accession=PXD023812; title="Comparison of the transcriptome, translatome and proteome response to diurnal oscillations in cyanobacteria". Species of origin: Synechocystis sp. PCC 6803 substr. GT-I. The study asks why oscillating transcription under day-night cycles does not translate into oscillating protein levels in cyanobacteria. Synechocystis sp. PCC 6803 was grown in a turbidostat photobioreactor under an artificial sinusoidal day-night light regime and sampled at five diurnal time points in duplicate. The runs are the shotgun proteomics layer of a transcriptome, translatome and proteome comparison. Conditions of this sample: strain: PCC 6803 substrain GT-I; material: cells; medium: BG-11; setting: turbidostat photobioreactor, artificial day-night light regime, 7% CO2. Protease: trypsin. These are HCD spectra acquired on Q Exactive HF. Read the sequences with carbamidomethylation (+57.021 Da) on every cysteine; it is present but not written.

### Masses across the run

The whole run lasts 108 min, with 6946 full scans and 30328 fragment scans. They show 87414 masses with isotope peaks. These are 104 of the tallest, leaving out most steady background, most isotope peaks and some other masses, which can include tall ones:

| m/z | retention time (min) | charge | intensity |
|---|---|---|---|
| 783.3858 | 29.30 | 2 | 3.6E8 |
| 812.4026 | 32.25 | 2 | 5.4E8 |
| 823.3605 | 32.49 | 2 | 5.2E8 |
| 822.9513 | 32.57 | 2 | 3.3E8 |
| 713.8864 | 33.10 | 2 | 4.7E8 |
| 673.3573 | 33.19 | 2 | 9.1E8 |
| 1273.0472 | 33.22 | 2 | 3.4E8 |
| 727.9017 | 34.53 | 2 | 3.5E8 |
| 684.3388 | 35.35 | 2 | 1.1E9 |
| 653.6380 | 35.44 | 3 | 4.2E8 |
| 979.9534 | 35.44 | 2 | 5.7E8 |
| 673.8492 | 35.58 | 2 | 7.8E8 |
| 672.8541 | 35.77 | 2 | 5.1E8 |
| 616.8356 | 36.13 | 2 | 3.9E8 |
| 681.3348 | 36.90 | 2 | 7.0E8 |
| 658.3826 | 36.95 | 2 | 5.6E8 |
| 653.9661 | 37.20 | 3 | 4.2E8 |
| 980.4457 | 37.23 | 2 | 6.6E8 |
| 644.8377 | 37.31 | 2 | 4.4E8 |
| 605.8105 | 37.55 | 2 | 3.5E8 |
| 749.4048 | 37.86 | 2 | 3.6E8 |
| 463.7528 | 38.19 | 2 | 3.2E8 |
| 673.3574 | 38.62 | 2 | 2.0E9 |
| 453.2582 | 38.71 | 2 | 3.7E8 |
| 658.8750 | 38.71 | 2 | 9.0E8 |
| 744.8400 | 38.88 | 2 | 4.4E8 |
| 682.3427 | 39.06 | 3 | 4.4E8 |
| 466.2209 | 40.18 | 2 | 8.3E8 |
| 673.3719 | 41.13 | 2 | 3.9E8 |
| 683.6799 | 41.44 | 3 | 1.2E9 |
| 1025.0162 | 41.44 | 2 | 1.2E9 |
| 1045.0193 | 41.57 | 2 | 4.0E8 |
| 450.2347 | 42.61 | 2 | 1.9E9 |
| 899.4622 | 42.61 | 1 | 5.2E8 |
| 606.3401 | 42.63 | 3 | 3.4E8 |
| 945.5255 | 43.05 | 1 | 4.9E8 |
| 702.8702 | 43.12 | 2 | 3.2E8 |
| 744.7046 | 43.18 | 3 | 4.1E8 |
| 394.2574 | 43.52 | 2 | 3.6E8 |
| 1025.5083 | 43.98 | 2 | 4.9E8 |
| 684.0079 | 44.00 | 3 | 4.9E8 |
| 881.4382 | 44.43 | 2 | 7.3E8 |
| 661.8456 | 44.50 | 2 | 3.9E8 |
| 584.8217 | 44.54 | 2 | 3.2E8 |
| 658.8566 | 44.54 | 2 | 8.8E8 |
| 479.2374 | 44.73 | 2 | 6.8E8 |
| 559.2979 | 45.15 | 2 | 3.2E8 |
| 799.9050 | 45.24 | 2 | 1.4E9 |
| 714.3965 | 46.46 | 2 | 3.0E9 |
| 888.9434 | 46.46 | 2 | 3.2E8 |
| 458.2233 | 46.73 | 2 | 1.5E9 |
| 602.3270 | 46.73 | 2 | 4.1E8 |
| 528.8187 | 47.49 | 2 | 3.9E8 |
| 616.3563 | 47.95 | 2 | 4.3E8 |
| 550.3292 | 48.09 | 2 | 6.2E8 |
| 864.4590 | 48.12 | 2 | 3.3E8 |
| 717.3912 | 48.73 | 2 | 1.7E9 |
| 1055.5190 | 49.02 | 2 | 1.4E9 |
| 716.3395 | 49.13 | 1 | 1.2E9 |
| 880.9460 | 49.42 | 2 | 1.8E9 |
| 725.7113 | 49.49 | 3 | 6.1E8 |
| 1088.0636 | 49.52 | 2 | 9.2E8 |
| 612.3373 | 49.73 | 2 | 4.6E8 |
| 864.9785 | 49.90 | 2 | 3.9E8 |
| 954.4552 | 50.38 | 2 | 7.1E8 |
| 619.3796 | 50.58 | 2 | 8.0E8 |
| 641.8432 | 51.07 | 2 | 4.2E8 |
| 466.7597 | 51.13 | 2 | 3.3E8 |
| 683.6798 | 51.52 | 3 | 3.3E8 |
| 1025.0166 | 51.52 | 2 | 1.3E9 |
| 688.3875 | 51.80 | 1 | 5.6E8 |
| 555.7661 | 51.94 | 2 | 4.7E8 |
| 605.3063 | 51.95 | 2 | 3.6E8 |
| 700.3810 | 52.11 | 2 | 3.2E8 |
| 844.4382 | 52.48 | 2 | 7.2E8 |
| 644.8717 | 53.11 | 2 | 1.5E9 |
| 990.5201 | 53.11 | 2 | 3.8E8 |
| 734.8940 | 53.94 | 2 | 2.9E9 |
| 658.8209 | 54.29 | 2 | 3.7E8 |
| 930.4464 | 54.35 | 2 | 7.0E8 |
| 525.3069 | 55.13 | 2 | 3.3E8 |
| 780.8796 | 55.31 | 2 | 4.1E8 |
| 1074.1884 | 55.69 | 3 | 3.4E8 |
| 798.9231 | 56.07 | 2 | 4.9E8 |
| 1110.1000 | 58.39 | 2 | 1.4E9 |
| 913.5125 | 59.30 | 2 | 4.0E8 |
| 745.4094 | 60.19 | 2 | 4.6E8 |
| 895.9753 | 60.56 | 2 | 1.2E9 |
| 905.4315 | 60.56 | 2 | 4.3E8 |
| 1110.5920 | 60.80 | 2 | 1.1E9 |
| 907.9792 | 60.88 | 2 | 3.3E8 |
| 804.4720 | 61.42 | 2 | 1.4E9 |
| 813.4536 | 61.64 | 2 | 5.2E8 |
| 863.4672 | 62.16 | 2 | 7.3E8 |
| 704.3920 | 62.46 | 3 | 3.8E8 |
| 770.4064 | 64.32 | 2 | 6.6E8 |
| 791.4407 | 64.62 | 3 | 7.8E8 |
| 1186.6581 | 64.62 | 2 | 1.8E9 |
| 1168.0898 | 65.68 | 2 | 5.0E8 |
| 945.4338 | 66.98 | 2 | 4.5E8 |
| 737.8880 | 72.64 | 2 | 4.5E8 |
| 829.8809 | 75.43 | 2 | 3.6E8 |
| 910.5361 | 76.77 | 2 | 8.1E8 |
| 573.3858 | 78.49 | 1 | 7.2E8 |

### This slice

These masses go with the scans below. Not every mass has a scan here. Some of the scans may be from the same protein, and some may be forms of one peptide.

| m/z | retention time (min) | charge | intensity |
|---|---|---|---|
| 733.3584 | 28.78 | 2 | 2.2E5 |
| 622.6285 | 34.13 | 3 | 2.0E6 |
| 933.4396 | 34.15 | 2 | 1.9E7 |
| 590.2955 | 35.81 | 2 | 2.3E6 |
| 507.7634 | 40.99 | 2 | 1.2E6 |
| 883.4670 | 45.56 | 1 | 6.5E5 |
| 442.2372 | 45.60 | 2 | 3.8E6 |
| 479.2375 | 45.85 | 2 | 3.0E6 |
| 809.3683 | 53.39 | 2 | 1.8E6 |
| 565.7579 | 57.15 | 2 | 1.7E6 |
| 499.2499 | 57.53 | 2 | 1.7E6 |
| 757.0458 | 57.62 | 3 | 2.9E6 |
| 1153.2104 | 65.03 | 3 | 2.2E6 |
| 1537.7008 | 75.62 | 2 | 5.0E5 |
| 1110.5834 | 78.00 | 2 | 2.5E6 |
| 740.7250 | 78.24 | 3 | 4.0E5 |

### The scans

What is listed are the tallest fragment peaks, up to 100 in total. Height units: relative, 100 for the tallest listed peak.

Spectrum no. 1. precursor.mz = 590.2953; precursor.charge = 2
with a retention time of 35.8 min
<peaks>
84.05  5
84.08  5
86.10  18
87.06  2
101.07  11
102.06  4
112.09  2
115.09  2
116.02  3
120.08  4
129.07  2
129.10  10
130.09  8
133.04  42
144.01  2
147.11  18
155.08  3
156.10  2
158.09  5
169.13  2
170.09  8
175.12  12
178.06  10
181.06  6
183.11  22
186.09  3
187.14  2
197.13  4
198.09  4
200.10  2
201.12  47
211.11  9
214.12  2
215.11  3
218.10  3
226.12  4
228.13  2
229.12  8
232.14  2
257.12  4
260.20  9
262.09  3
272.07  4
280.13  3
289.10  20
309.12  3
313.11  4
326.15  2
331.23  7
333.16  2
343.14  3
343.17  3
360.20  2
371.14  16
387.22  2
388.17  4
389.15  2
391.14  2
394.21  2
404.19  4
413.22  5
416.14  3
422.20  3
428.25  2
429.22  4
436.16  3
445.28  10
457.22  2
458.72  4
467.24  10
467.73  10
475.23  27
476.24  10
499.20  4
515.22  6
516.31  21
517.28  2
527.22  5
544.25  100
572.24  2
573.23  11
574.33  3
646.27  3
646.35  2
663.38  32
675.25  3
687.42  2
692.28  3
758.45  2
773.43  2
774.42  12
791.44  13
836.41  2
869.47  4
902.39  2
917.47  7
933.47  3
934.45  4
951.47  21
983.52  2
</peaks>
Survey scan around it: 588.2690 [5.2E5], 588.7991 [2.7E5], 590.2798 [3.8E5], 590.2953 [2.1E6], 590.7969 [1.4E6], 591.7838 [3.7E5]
Candidates:
- EVCQFANALK (prob. 0.99)
Source protein: Acetyl-coenzyme A synthetase (acsA, Q55404)
Fragment ions: {"84.05": "imm. E-H2O", "84.08": "imm. K-NH3", "86.10": "imm. L/I", "87.06": "imm. N", "101.07": "imm. Q", "102.06": "a1", "120.08": "imm. F", "129.10": "y1-H2O", "130.09": "y1-NH3", "133.04": "imm. C(cam)", "147.11": "y1", "201.12": "a2", "211.11": "b2-H2O", "229.12": "b2", "257.12": "internal-ANA", "260.20": "y2", "331.23": "y3", "333.16": "internal-FAN", "371.14": "b3-H2O", "388.17": "internal-VCQ", "389.15": "b3", "404.19": "internal-FANA", "428.25": "y4-NH3", "436.16": "internal-CQF", "445.28": "y4", "467.73": "y8-NH3^2", "476.24": "y8^2", "499.20": "b4-H2O", "516.31": "y5", "646.27": "b5-H2O", "646.35": "y6-NH3", "663.38": "y6", "774.42": "y7-NH3", "791.44": "y7", "902.39": "b8-H2O", "934.45": "y8-NH3", "951.47": "y8"}

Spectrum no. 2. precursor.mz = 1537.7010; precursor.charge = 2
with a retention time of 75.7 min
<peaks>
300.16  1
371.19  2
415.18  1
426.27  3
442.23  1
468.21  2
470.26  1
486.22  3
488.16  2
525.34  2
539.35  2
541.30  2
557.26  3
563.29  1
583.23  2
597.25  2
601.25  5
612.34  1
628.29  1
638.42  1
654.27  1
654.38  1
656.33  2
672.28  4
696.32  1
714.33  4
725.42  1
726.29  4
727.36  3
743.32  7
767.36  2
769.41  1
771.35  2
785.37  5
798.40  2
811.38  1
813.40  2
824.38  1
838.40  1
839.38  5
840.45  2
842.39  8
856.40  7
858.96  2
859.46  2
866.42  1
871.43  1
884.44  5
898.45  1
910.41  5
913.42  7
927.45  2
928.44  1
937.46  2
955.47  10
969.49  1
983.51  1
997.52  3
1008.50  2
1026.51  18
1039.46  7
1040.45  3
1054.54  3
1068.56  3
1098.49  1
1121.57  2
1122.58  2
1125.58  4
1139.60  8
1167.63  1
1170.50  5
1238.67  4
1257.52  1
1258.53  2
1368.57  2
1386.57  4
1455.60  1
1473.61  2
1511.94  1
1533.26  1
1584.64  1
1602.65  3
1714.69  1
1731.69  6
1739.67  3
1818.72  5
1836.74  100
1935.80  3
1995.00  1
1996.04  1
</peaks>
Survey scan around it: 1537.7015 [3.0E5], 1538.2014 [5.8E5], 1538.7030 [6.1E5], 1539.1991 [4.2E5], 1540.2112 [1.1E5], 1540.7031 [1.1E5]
Candidates:
- LDADDAIAAVALVPPSGEEELAEMSESEES (prob. 0.90)
Source protein: DNA gyrase subunit A (gyrA, Q55738)
Fragment ions: {"300.16": "b3", "371.19": "internal-DAIA", "415.18": "b4", "468.21": "internal-PPSGE", "583.23": "b6-H2O", "597.25": "internal-PPSGEE", "601.25": "b6", "696.32": "b7-H2O", "714.33": "b7", "767.36": "b8-H2O", "785.37": "b8", "838.40": "b9-H2O", "856.40": "b9", "937.46": "b10-H2O", "955.47": "b10", "1008.50": "b11-H2O", "1026.51": "b11", "1121.57": "b12-H2O", "1122.58": "b12-H2O iso1", "1139.60": "b12", "1238.67": "b13", "1739.67": "y16", "1818.72": "y17-H2O", "1836.74": "y17", "1935.80": "y18"}

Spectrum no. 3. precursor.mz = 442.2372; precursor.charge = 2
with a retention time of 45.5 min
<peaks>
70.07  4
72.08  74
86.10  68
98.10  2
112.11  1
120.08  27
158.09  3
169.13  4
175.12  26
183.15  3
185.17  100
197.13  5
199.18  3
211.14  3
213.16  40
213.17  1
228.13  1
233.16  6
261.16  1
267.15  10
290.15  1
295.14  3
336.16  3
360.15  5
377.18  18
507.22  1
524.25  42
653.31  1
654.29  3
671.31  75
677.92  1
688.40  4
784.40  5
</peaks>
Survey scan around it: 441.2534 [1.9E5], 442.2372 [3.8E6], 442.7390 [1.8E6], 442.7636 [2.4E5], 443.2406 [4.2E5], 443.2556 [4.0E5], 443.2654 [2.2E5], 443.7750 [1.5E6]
Candidates:
- VLFFSDR (prob. 0.99)
Source protein: DNA gyrase subunit A (gyrA, Q55738)
Fragment ions: {"72.08": "imm. V", "86.10": "imm. L/I", "120.08": "imm. F", "158.09": "y1-NH3", "175.12": "y1", "185.17": "a2", "213.16": "b2", "233.16": "internal-LF-CO", "261.16": "internal-LF", "267.15": "internal-FF-CO", "290.15": "y2", "295.14": "internal-FF", "336.16": "y5^2", "360.15": "y3-NH3", "377.18": "y3", "507.22": "y4-NH3", "524.25": "y4", "653.31": "y5-H2O", "654.29": "y5-NH3", "671.31": "y5", "784.40": "y6"}

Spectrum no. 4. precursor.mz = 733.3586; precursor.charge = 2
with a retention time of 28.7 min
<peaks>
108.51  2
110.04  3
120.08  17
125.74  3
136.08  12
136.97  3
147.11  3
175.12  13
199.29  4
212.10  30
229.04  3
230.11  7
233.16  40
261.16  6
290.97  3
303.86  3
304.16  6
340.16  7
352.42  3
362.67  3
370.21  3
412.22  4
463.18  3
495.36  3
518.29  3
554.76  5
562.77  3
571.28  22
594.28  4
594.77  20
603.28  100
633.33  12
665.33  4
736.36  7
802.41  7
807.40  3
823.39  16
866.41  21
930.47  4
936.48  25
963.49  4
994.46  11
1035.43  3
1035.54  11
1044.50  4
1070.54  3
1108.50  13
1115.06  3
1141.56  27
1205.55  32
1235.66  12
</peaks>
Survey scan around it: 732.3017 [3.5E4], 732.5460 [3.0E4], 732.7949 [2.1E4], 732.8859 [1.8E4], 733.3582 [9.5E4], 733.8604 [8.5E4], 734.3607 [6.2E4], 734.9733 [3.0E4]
Candidates:
- FIPNQSNM[+15.9949]TIER (prob. 0.99)
Source protein: CRISPR type III-associated protein domain-containing protein (sll7087, Q6ZEB1)
Fragment ions: {"120.08": "imm. F", "175.12": "y1", "212.10": "internal-PN", "233.16": "a2", "261.16": "b2", "304.16": "y2", "340.16": "internal-PNQ", "518.29": "y4", "554.76": "y9^2", "571.28": "y10-CH4SO^2", "594.28": "y10-H2O^2", "594.77": "y10-NH3^2", "603.28": "y10^2", "665.33": "y5", "866.41": "y7", "930.47": "y8-CH4SO", "994.46": "y8", "1044.50": "y9-CH4SO", "1108.50": "y9", "1141.56": "y10-CH4SO", "1205.55": "y10"}

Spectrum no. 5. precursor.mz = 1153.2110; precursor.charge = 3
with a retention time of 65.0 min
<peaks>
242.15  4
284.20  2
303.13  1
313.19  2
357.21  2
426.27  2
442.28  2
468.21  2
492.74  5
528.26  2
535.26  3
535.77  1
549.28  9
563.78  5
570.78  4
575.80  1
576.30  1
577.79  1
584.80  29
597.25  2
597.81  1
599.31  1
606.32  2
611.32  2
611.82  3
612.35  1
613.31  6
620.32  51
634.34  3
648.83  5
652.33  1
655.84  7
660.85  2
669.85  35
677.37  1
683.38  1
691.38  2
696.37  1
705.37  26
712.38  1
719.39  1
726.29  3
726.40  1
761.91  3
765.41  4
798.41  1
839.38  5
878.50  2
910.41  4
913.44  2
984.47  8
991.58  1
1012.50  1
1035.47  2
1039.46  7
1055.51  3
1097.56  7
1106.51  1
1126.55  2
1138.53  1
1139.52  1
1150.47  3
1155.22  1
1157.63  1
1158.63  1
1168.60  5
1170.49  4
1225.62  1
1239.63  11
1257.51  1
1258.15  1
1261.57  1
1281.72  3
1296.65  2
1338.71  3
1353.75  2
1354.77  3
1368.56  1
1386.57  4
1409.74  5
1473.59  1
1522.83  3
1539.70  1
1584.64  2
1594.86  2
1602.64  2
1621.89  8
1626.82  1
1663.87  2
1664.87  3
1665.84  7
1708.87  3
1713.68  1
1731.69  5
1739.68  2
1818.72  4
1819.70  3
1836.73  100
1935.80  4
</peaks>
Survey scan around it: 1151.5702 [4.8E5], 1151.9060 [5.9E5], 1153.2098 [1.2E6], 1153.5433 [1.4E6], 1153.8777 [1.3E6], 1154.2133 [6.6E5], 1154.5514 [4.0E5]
Compared with scan 2, this peptide measures about 383.22 Da heavier. Recurring here: that scan's y16, y17 and y18. Moved by the same mass: that scan's b3 to 683.38 (b6 here), b4 to 798.41 (b7 here), b6 to 984.47 (b9 here), b7 to 1097.56 (b10 here), b8 to 1168.60 (b11 here).
Candidates:
- VQRLDADDAIAAVALVPPSGEEELAEMSESEES (prob. 0.90)
Source protein: DNA gyrase subunit A (gyrA, Q55738)
Fragment ions: {"242.15": "internal-AAV", "284.20": "internal-VAL", "313.19": "internal-AAVA", "468.21": "internal-PPSGE", "492.74": "b9^2", "549.28": "b10^2", "575.80": "b11-H2O^2", "576.30": "b11-H2O^2 iso1", "584.80": "b11^2", "597.25": "internal-PPSGEE", "611.32": "b12-H2O^2", "611.82": "b12-H2O^2 iso1", "612.35": "b5", "620.32": "b12^2", "660.85": "b13-H2O^2", "669.85": "b13^2", "683.38": "b6", "696.37": "b14-H2O^2", "705.37": "b14^2", "761.91": "b15^2", "798.41": "b7", "913.44": "b8", "984.47": "b9", "1097.56": "b10", "1168.60": "b11", "1239.63": "b12", "1338.71": "b13", "1409.74": "b14", "1522.83": "b15", "1621.89": "b16", "1739.68": "y16", "1818.72": "y17-H2O", "1836.73": "y17", "1935.80": "y18"}

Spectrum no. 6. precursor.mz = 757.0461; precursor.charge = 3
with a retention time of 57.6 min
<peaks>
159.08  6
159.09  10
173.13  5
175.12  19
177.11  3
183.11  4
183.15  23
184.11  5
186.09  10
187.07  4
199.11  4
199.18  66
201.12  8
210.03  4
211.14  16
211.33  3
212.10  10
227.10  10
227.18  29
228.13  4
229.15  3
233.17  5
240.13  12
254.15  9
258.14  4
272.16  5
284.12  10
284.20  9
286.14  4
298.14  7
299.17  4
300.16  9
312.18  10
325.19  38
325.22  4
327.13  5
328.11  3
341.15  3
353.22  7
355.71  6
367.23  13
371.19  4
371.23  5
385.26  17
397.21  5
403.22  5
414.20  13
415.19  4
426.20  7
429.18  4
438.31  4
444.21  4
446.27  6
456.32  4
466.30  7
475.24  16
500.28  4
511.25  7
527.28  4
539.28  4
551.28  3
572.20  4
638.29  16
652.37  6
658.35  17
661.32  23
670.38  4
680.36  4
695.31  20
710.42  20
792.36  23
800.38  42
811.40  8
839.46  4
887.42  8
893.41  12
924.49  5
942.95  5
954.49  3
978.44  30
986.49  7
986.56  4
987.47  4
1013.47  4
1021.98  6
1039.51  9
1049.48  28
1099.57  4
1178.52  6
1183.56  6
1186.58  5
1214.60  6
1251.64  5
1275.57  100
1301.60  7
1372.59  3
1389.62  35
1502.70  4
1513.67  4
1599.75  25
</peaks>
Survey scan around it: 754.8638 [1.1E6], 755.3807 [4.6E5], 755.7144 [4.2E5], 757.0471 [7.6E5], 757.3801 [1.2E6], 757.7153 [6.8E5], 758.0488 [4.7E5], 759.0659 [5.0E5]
Candidates:
- LLGTVGEPINPEAWMWYHR (prob. 0.99)
Source protein: Acetyl-coenzyme A synthetase (acsA, Q55404)
Fragment ions: {"159.08": "internal-GT", "159.09": "imm. W", "173.13": "internal-TV-CO", "175.12": "y1", "183.11": "internal-TV-H2O", "183.15": "internal-PI-CO", "184.11": "internal-NP-CO", "187.07": "internal-GE", "199.11": "internal-EP-CO", "199.18": "a2", "201.12": "internal-TV", "211.14": "internal-PI", "212.10": "internal-NP", "227.10": "internal-EP", "227.18": "b2", "228.13": "internal-IN", "240.13": "internal-GTV-H2O", "254.15": "internal-LGT-H2O", "258.14": "internal-GTV", "272.16": "internal-LGT", "284.12": "internal-GEP", "284.20": "b3", "286.14": "internal-VGE", "298.14": "internal-PEA", "312.18": "y2", "325.19": "internal-PIN", "341.15": "internal-NPE", "367.23": "b4-H2O", "371.23": "internal-LGTV", "397.21": "internal-GEPI", "466.30": "b5-H2O", "475.24": "y3", "551.28": "internal-PINPE", "638.29": "y9^2", "652.37": "b7-H2O", "661.32": "y4", "670.38": "b7", "695.31": "y10^2", "792.36": "y5", "800.38": "y12^2", "893.41": "y14^2", "942.95": "y15^2", "978.44": "y6", "1013.47": "y17-NH3^2", "1021.98": "y17^2", "1049.48": "y7", "1178.52": "y8", "1275.57": "y9", "1372.59": "y10-NH3", "1389.62": "y10", "1502.70": "y11", "1599.75": "y12"}

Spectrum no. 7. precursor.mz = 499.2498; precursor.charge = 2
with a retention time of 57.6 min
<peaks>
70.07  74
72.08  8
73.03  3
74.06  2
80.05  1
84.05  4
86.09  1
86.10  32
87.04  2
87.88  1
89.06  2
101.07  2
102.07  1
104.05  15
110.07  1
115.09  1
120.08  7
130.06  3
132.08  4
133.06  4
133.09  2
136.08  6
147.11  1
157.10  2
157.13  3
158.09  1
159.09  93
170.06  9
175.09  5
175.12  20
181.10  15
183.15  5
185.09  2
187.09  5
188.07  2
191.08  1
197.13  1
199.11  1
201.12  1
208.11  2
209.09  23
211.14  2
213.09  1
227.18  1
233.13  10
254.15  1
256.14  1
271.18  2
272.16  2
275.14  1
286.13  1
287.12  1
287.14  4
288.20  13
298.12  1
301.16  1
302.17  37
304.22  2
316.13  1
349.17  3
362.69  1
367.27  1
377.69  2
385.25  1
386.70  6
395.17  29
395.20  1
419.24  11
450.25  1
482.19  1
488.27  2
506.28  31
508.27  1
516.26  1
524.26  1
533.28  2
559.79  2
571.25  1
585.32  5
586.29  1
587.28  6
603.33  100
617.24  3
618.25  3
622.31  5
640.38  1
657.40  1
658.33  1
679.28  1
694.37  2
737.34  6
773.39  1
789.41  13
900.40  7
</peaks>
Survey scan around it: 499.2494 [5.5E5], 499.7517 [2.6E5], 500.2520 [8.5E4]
Candidates:
- [-17.0265]-QPWPSMIR (prob. 0.99)
Source protein: Acetyl-coenzyme A synthetase (acsA, Q55404)
Fragment ions: {"70.07": "imm. P", "84.05": "a1", "86.10": "imm. L/I", "101.07": "imm. Q", "104.05": "imm. M", "157.10": "internal-PS-CO", "158.09": "y1-NH3", "159.09": "imm. W", "175.12": "y1", "181.10": "a2", "185.09": "internal-PS", "191.08": "b2-H2O", "209.09": "b2", "271.18": "y2-NH3", "288.20": "y2", "298.12": "internal-PSM-H2O", "302.17": "y5^2", "316.13": "internal-PSM", "386.70": "y6-NH3^2", "395.17": "b3", "419.24": "y3", "488.27": "y4-H2O", "506.28": "y4", "585.32": "y5-H2O", "603.33": "y5", "789.41": "y6"}

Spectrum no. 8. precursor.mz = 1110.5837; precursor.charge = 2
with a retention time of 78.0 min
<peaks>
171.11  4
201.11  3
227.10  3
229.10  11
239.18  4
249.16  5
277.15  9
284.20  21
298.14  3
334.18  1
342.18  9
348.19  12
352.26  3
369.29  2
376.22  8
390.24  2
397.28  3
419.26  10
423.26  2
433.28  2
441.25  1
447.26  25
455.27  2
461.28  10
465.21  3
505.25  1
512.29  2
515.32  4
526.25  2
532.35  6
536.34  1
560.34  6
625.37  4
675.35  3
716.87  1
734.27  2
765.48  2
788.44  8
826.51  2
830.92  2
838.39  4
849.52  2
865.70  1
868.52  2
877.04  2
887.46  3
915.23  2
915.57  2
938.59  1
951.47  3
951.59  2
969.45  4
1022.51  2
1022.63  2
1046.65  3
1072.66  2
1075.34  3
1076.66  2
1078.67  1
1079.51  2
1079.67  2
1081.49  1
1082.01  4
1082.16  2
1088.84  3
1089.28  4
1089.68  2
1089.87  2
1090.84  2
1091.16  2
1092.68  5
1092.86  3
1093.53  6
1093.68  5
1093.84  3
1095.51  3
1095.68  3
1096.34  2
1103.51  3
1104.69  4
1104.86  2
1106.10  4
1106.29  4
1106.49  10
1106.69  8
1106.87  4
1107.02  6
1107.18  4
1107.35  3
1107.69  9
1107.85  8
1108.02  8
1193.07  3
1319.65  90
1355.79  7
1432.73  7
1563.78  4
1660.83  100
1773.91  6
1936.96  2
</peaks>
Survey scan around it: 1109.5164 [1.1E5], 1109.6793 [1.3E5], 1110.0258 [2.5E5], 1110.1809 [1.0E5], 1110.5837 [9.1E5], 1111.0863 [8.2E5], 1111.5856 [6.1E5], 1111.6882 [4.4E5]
Candidates:
- VAIYLPMIPEAAITMLACSR (prob. 0.99)
Source protein: Acetyl-coenzyme A synthetase (acsA, Q55404)
Fragment ions: {"171.11": "b2", "201.11": "internal-PM-CO", "227.10": "internal-PE", "229.10": "internal-PM", "249.16": "internal-IY-CO", "277.15": "internal-IY", "284.20": "b3", "298.14": "internal-PEA", "342.18": "internal-LPM", "348.19": "internal-AIY", "390.24": "internal-IYL", "419.26": "a4", "447.26": "b4", "455.27": "internal-LPMI", "461.28": "internal-AIYL", "505.25": "internal-YLPM", "532.35": "a5", "560.34": "b5", "716.87": "y13^2", "788.44": "b7", "830.92": "y15^2", "838.39": "y7", "887.46": "y16^2", "951.47": "y8", "1022.51": "y9", "1319.65": "y12", "1432.73": "y13", "1563.78": "y14", "1660.83": "y15", "1773.91": "y16", "1936.96": "y17"}

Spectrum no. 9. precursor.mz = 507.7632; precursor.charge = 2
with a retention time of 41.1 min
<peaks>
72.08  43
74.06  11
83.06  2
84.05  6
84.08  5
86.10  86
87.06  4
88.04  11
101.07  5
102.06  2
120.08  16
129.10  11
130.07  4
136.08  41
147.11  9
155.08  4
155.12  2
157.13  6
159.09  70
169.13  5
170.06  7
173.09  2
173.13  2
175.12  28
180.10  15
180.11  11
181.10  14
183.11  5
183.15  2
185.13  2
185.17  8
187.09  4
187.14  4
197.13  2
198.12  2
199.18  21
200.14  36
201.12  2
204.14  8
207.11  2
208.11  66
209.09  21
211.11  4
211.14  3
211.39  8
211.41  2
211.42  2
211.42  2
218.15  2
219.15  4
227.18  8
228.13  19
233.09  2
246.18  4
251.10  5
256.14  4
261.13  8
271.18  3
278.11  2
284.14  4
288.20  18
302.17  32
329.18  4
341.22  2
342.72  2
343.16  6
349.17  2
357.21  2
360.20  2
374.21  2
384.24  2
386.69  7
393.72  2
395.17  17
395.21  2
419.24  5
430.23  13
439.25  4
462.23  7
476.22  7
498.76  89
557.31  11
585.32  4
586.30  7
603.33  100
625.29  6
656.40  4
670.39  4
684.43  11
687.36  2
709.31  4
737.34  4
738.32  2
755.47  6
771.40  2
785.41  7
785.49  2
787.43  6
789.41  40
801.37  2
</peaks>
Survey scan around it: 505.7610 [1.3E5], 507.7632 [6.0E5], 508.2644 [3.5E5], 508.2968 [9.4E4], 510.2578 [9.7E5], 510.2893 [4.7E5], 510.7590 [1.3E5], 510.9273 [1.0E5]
Compared with scan 7, this peptide measures about 17.03 Da heavier. The peaks in common include that scan's y1, y2, y3, y5, y5^2 and y6.
Candidates:
- QPWPSMIR (prob. 0.98)
Source protein: Acetyl-coenzyme A synthetase (acsA, Q55404)
Fragment ions: {"84.05": "imm. Q-NH3", "86.10": "imm. L/I", "101.07": "a1", "159.09": "imm. W", "175.12": "y1", "198.12": "a2", "208.11": "b2-H2O", "209.09": "b2-NH3", "256.14": "internal-PW-CO", "271.18": "y2-NH3", "284.14": "internal-PW", "288.20": "y2", "302.17": "y5^2", "386.69": "y6-NH3^2", "395.17": "b3-NH3", "395.21": "y6^2", "419.24": "y3", "498.76": "parent-H2O^2", "585.32": "y5-H2O", "586.30": "y5-NH3", "603.33": "y5", "709.31": "b6-H2O", "771.40": "y6-H2O", "789.41": "y6"}

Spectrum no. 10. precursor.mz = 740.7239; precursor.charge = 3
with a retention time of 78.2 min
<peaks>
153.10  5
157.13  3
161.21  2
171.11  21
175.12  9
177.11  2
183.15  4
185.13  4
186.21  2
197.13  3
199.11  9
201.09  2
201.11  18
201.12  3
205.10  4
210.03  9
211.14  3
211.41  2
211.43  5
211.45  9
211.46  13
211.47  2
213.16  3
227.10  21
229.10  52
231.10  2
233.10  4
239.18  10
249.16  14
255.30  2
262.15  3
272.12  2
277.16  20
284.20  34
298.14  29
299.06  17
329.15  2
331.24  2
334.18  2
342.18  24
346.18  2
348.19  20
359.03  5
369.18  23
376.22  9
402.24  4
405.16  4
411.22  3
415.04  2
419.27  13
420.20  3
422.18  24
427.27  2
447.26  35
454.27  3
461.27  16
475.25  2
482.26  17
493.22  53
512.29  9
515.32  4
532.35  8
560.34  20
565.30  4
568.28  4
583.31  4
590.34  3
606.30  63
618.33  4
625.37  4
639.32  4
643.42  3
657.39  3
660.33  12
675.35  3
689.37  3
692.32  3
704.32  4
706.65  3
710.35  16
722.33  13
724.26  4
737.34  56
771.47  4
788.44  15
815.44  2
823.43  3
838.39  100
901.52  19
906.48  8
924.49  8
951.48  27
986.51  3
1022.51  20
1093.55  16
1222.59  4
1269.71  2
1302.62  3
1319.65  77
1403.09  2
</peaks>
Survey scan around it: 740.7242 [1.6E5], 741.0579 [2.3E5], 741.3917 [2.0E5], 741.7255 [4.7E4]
The same neutral mass as scan 8, in a different charge state and at about the same time. Shared peaks include that scan's b3, b4, b5, b7, y7, y8, y9 and y12.
Candidates:
- VAIYLPMIPEAAITMLACSR (prob. 0.99)
Source protein: Acetyl-coenzyme A synthetase (acsA, Q55404)
Fragment ions: {"153.10": "b2-H2O", "157.13": "internal-AI-CO", "171.11": "b2", "175.12": "y1", "183.15": "internal-LP-CO", "185.13": "internal-AI", "199.11": "internal-PE-CO", "201.09": "internal-EA", "201.11": "internal-PM-CO", "205.10": "internal-TM-CO", "211.14": "internal-LP", "227.10": "internal-PE", "229.10": "internal-PM", "233.10": "internal-TM", "249.16": "internal-IY-CO", "262.15": "y2", "272.12": "internal-EAA", "277.16": "internal-IY", "284.20": "b3", "298.14": "internal-PEA", "342.18": "internal-LPM", "346.18": "internal-ITM", "348.19": "internal-AIY", "369.18": "y6^2", "405.16": "y3-NH3", "411.22": "internal-IPEA", "419.27": "a4", "422.18": "y3", "447.26": "b4", "461.27": "internal-AIYL", "482.26": "internal-PEAAI", "493.22": "y4", "532.35": "a5", "560.34": "b5", "568.28": "internal-PMIPE", "583.31": "internal-PEAAIT", "606.30": "y5", "639.32": "internal-PMIPEA", "657.39": "b6", "660.33": "y12^2", "737.34": "y6", "788.44": "b7", "838.39": "y7", "901.52": "b8", "951.48": "y8", "1022.51": "y9", "1093.55": "y10", "1222.59": "y11", "1302.62": "y12-NH3", "1319.65": "y12"}

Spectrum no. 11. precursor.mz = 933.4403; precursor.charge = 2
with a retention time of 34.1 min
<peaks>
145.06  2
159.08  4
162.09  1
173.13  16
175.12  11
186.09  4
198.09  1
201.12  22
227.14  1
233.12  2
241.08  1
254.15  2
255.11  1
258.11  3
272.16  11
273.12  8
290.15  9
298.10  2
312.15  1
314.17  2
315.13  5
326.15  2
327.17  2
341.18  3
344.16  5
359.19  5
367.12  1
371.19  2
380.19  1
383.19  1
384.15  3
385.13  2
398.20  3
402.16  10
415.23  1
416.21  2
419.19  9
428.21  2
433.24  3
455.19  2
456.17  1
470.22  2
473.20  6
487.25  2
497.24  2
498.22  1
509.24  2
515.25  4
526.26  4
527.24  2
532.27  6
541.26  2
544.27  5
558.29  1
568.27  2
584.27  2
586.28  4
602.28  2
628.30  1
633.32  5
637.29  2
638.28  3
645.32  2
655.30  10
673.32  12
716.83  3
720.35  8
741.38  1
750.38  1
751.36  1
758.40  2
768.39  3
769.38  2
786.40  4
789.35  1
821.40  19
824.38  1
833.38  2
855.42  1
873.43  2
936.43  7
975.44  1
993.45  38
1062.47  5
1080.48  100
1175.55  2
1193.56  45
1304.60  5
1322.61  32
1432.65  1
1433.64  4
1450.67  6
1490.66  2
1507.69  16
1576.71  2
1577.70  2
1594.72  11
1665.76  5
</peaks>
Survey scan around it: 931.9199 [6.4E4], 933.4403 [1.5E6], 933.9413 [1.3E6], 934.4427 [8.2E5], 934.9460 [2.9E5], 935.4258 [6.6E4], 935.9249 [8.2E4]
Candidates:
- SLASGQEISGDTSTLEDR (prob. 0.99)
Source protein: Acetyl-coenzyme A synthetase (acsA, Q55404)
Fragment ions: {"145.06": "internal-SG", "159.08": "internal-AS", "173.13": "a2", "175.12": "y1", "186.09": "internal-GQ", "201.12": "b2", "254.15": "b3-H2O", "258.11": "internal-QE", "272.16": "b3", "273.12": "y2-NH3", "290.15": "y2", "315.13": "internal-GQE", "341.18": "b4-H2O", "344.16": "internal-ASGQ", "359.19": "b4", "371.19": "internal-QEI", "398.20": "b5-H2O", "402.16": "y3-NH3", "416.21": "b5", "419.19": "y3", "428.21": "internal-GQEI", "515.25": "y4-NH3", "526.26": "b6-H2O", "527.24": "b6-NH3", "532.27": "y4", "544.27": "b6", "633.32": "y5", "645.32": "a7", "655.30": "b7-H2O", "673.32": "b7", "716.83": "y13-H2O^2", "720.35": "y6", "758.40": "a8", "768.39": "b8-H2O", "786.40": "b8", "789.35": "y15-NH3^2", "821.40": "y7", "824.38": "y16-H2O^2", "833.38": "y16^2", "855.42": "b9-H2O", "873.43": "b9", "936.43": "y8", "975.44": "y9-H2O", "993.45": "y9", "1062.47": "y10-H2O", "1080.48": "y10", "1175.55": "y11-H2O", "1193.56": "y11", "1304.60": "y12-H2O", "1322.61": "y12", "1432.65": "y13-H2O", "1433.64": "y13-NH3", "1450.67": "y13", "1490.66": "y14-NH3", "1507.69": "y14", "1577.70": "y15-NH3", "1594.72": "y15", "1665.76": "y16"}

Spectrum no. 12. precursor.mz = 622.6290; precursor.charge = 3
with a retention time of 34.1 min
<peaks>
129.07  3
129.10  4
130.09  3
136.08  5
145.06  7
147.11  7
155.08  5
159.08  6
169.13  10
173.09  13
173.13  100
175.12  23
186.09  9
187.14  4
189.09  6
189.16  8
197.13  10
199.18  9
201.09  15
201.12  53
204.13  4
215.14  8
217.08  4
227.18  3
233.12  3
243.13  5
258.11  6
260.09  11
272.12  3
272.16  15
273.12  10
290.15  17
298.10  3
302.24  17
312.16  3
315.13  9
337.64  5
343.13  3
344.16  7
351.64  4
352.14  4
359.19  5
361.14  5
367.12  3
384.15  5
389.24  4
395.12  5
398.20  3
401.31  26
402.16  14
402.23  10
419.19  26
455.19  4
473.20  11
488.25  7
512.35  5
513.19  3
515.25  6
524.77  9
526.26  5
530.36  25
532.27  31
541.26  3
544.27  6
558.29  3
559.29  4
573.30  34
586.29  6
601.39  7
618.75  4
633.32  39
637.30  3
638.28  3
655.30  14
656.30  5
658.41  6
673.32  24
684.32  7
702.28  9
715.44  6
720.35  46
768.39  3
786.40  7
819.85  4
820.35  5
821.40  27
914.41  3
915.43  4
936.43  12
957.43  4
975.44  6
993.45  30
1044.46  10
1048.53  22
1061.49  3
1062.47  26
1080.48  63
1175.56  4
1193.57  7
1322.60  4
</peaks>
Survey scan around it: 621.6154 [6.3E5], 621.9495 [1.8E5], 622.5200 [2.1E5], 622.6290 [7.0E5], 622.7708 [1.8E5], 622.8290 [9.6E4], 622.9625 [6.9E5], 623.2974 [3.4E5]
Same neutral mass as scan 11, at another charge and at about the same time. Shared peaks include that scan's y5, y6, y7, y8, y9, y10, y11 and y12.
Candidates:
- SLASGQEISGDTSTLEDR (prob. 0.99)
Source protein: Acetyl-coenzyme A synthetase (acsA, Q55404)
Fragment ions: {"145.06": "internal-SG", "159.08": "internal-AS", "173.13": "a2", "175.12": "y1", "186.09": "internal-GQ", "187.14": "internal-TL-CO", "189.09": "internal-TS", "197.13": "internal-TL-H2O", "201.12": "b2", "215.14": "internal-TL", "217.08": "internal-DT", "243.13": "internal-EI", "258.11": "internal-QE", "260.09": "internal-SGD", "272.16": "b3", "273.12": "y2-NH3", "290.15": "y2", "315.13": "internal-GQE", "344.16": "internal-ASGQ", "359.19": "b4", "361.14": "internal-SGDT", "398.20": "b5-H2O", "402.16": "y3-NH3", "419.19": "y3", "515.25": "y4-NH3", "526.26": "b6-H2O", "532.27": "y4", "544.27": "b6", "633.32": "y5", "655.30": "b7-H2O", "673.32": "b7", "720.35": "y6", "768.39": "b8-H2O", "786.40": "b8", "821.40": "y7", "936.43": "y8", "975.44": "y9-H2O", "993.45": "y9", "1062.47": "y10-H2O", "1080.48": "y10", "1175.56": "y11-H2O", "1193.57": "y11", "1322.60": "y12"}

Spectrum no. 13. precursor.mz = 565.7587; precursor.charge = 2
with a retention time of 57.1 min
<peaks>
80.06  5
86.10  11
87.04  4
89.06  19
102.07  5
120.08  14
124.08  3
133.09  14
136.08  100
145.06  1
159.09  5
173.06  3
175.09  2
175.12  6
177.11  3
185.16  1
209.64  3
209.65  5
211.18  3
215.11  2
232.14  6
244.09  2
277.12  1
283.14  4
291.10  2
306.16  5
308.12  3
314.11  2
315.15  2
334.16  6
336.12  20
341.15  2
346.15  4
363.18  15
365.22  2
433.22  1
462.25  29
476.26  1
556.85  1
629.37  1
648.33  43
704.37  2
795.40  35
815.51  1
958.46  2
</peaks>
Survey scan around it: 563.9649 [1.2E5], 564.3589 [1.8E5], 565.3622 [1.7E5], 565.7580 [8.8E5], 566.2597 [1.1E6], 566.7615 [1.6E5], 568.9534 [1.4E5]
Candidates:
- DGYFWVMGR (prob. 0.99)
Source protein: Acetyl-coenzyme A synthetase (acsA, Q55404)
Fragment ions: {"120.08": "imm. F", "136.08": "imm. Y", "145.06": "a2", "159.09": "imm. W", "173.06": "b2", "175.12": "y1", "215.11": "y2-NH3", "232.14": "y2", "306.16": "internal-FW-CO", "308.12": "a3", "334.16": "internal-FW", "336.12": "b3", "346.15": "y3-NH3", "363.18": "y3", "433.22": "internal-FWV", "462.25": "y4", "648.33": "y5", "795.40": "y6", "958.46": "y7"}

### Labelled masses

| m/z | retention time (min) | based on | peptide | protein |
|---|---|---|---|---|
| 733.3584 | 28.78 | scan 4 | FIPNQSNM[+15.9949]TIER | CRISPR type III-associated protein domain-containing protein (Q6ZEB1) |
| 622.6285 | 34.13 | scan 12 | SLASGQEISGDTSTLEDR | acsA |
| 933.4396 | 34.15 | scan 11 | SLASGQEISGDTSTLEDR | acsA |
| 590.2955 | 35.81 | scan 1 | EVCQFANALK | acsA |
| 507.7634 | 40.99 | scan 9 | QPWPSMIR | acsA |
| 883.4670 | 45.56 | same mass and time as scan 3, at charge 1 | VLFFSDR | gyrA |
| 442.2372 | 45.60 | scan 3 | VLFFSDR | gyrA |
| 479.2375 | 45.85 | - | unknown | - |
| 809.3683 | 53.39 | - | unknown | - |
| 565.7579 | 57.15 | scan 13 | DGYFWVMGR | acsA |
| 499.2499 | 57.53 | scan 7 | [-17.0265]-QPWPSMIR | acsA |
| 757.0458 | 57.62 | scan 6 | LLGTVGEPINPEAWMWYHR | acsA |
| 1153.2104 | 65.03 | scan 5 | VQRLDADDAIAAVALVPPSGEEELAEMSESEES | gyrA |
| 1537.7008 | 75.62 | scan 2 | LDADDAIAAVALVPPSGEEELAEMSESEES | gyrA |
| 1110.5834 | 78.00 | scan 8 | VAIYLPMIPEAAITMLACSR | acsA |
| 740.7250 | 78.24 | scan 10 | VAIYLPMIPEAAITMLACSR | acsA |

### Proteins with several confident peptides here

- Scans 1, 6, 7, 8, 9, 10, 11, 12 and 13: 6 peptides of Acetyl-coenzyme A synthetase (acsA, Q55404). These scans cover residues 122-131, 141-160, 387-405, 473-480, 517-525 and 627-644 of its 653 residues.
- Scans 2, 3 and 5: 3 peptides of DNA gyrase subunit A (gyrA, Q55738). These scans cover residues 560-566 and 828-860 of its 860 residues.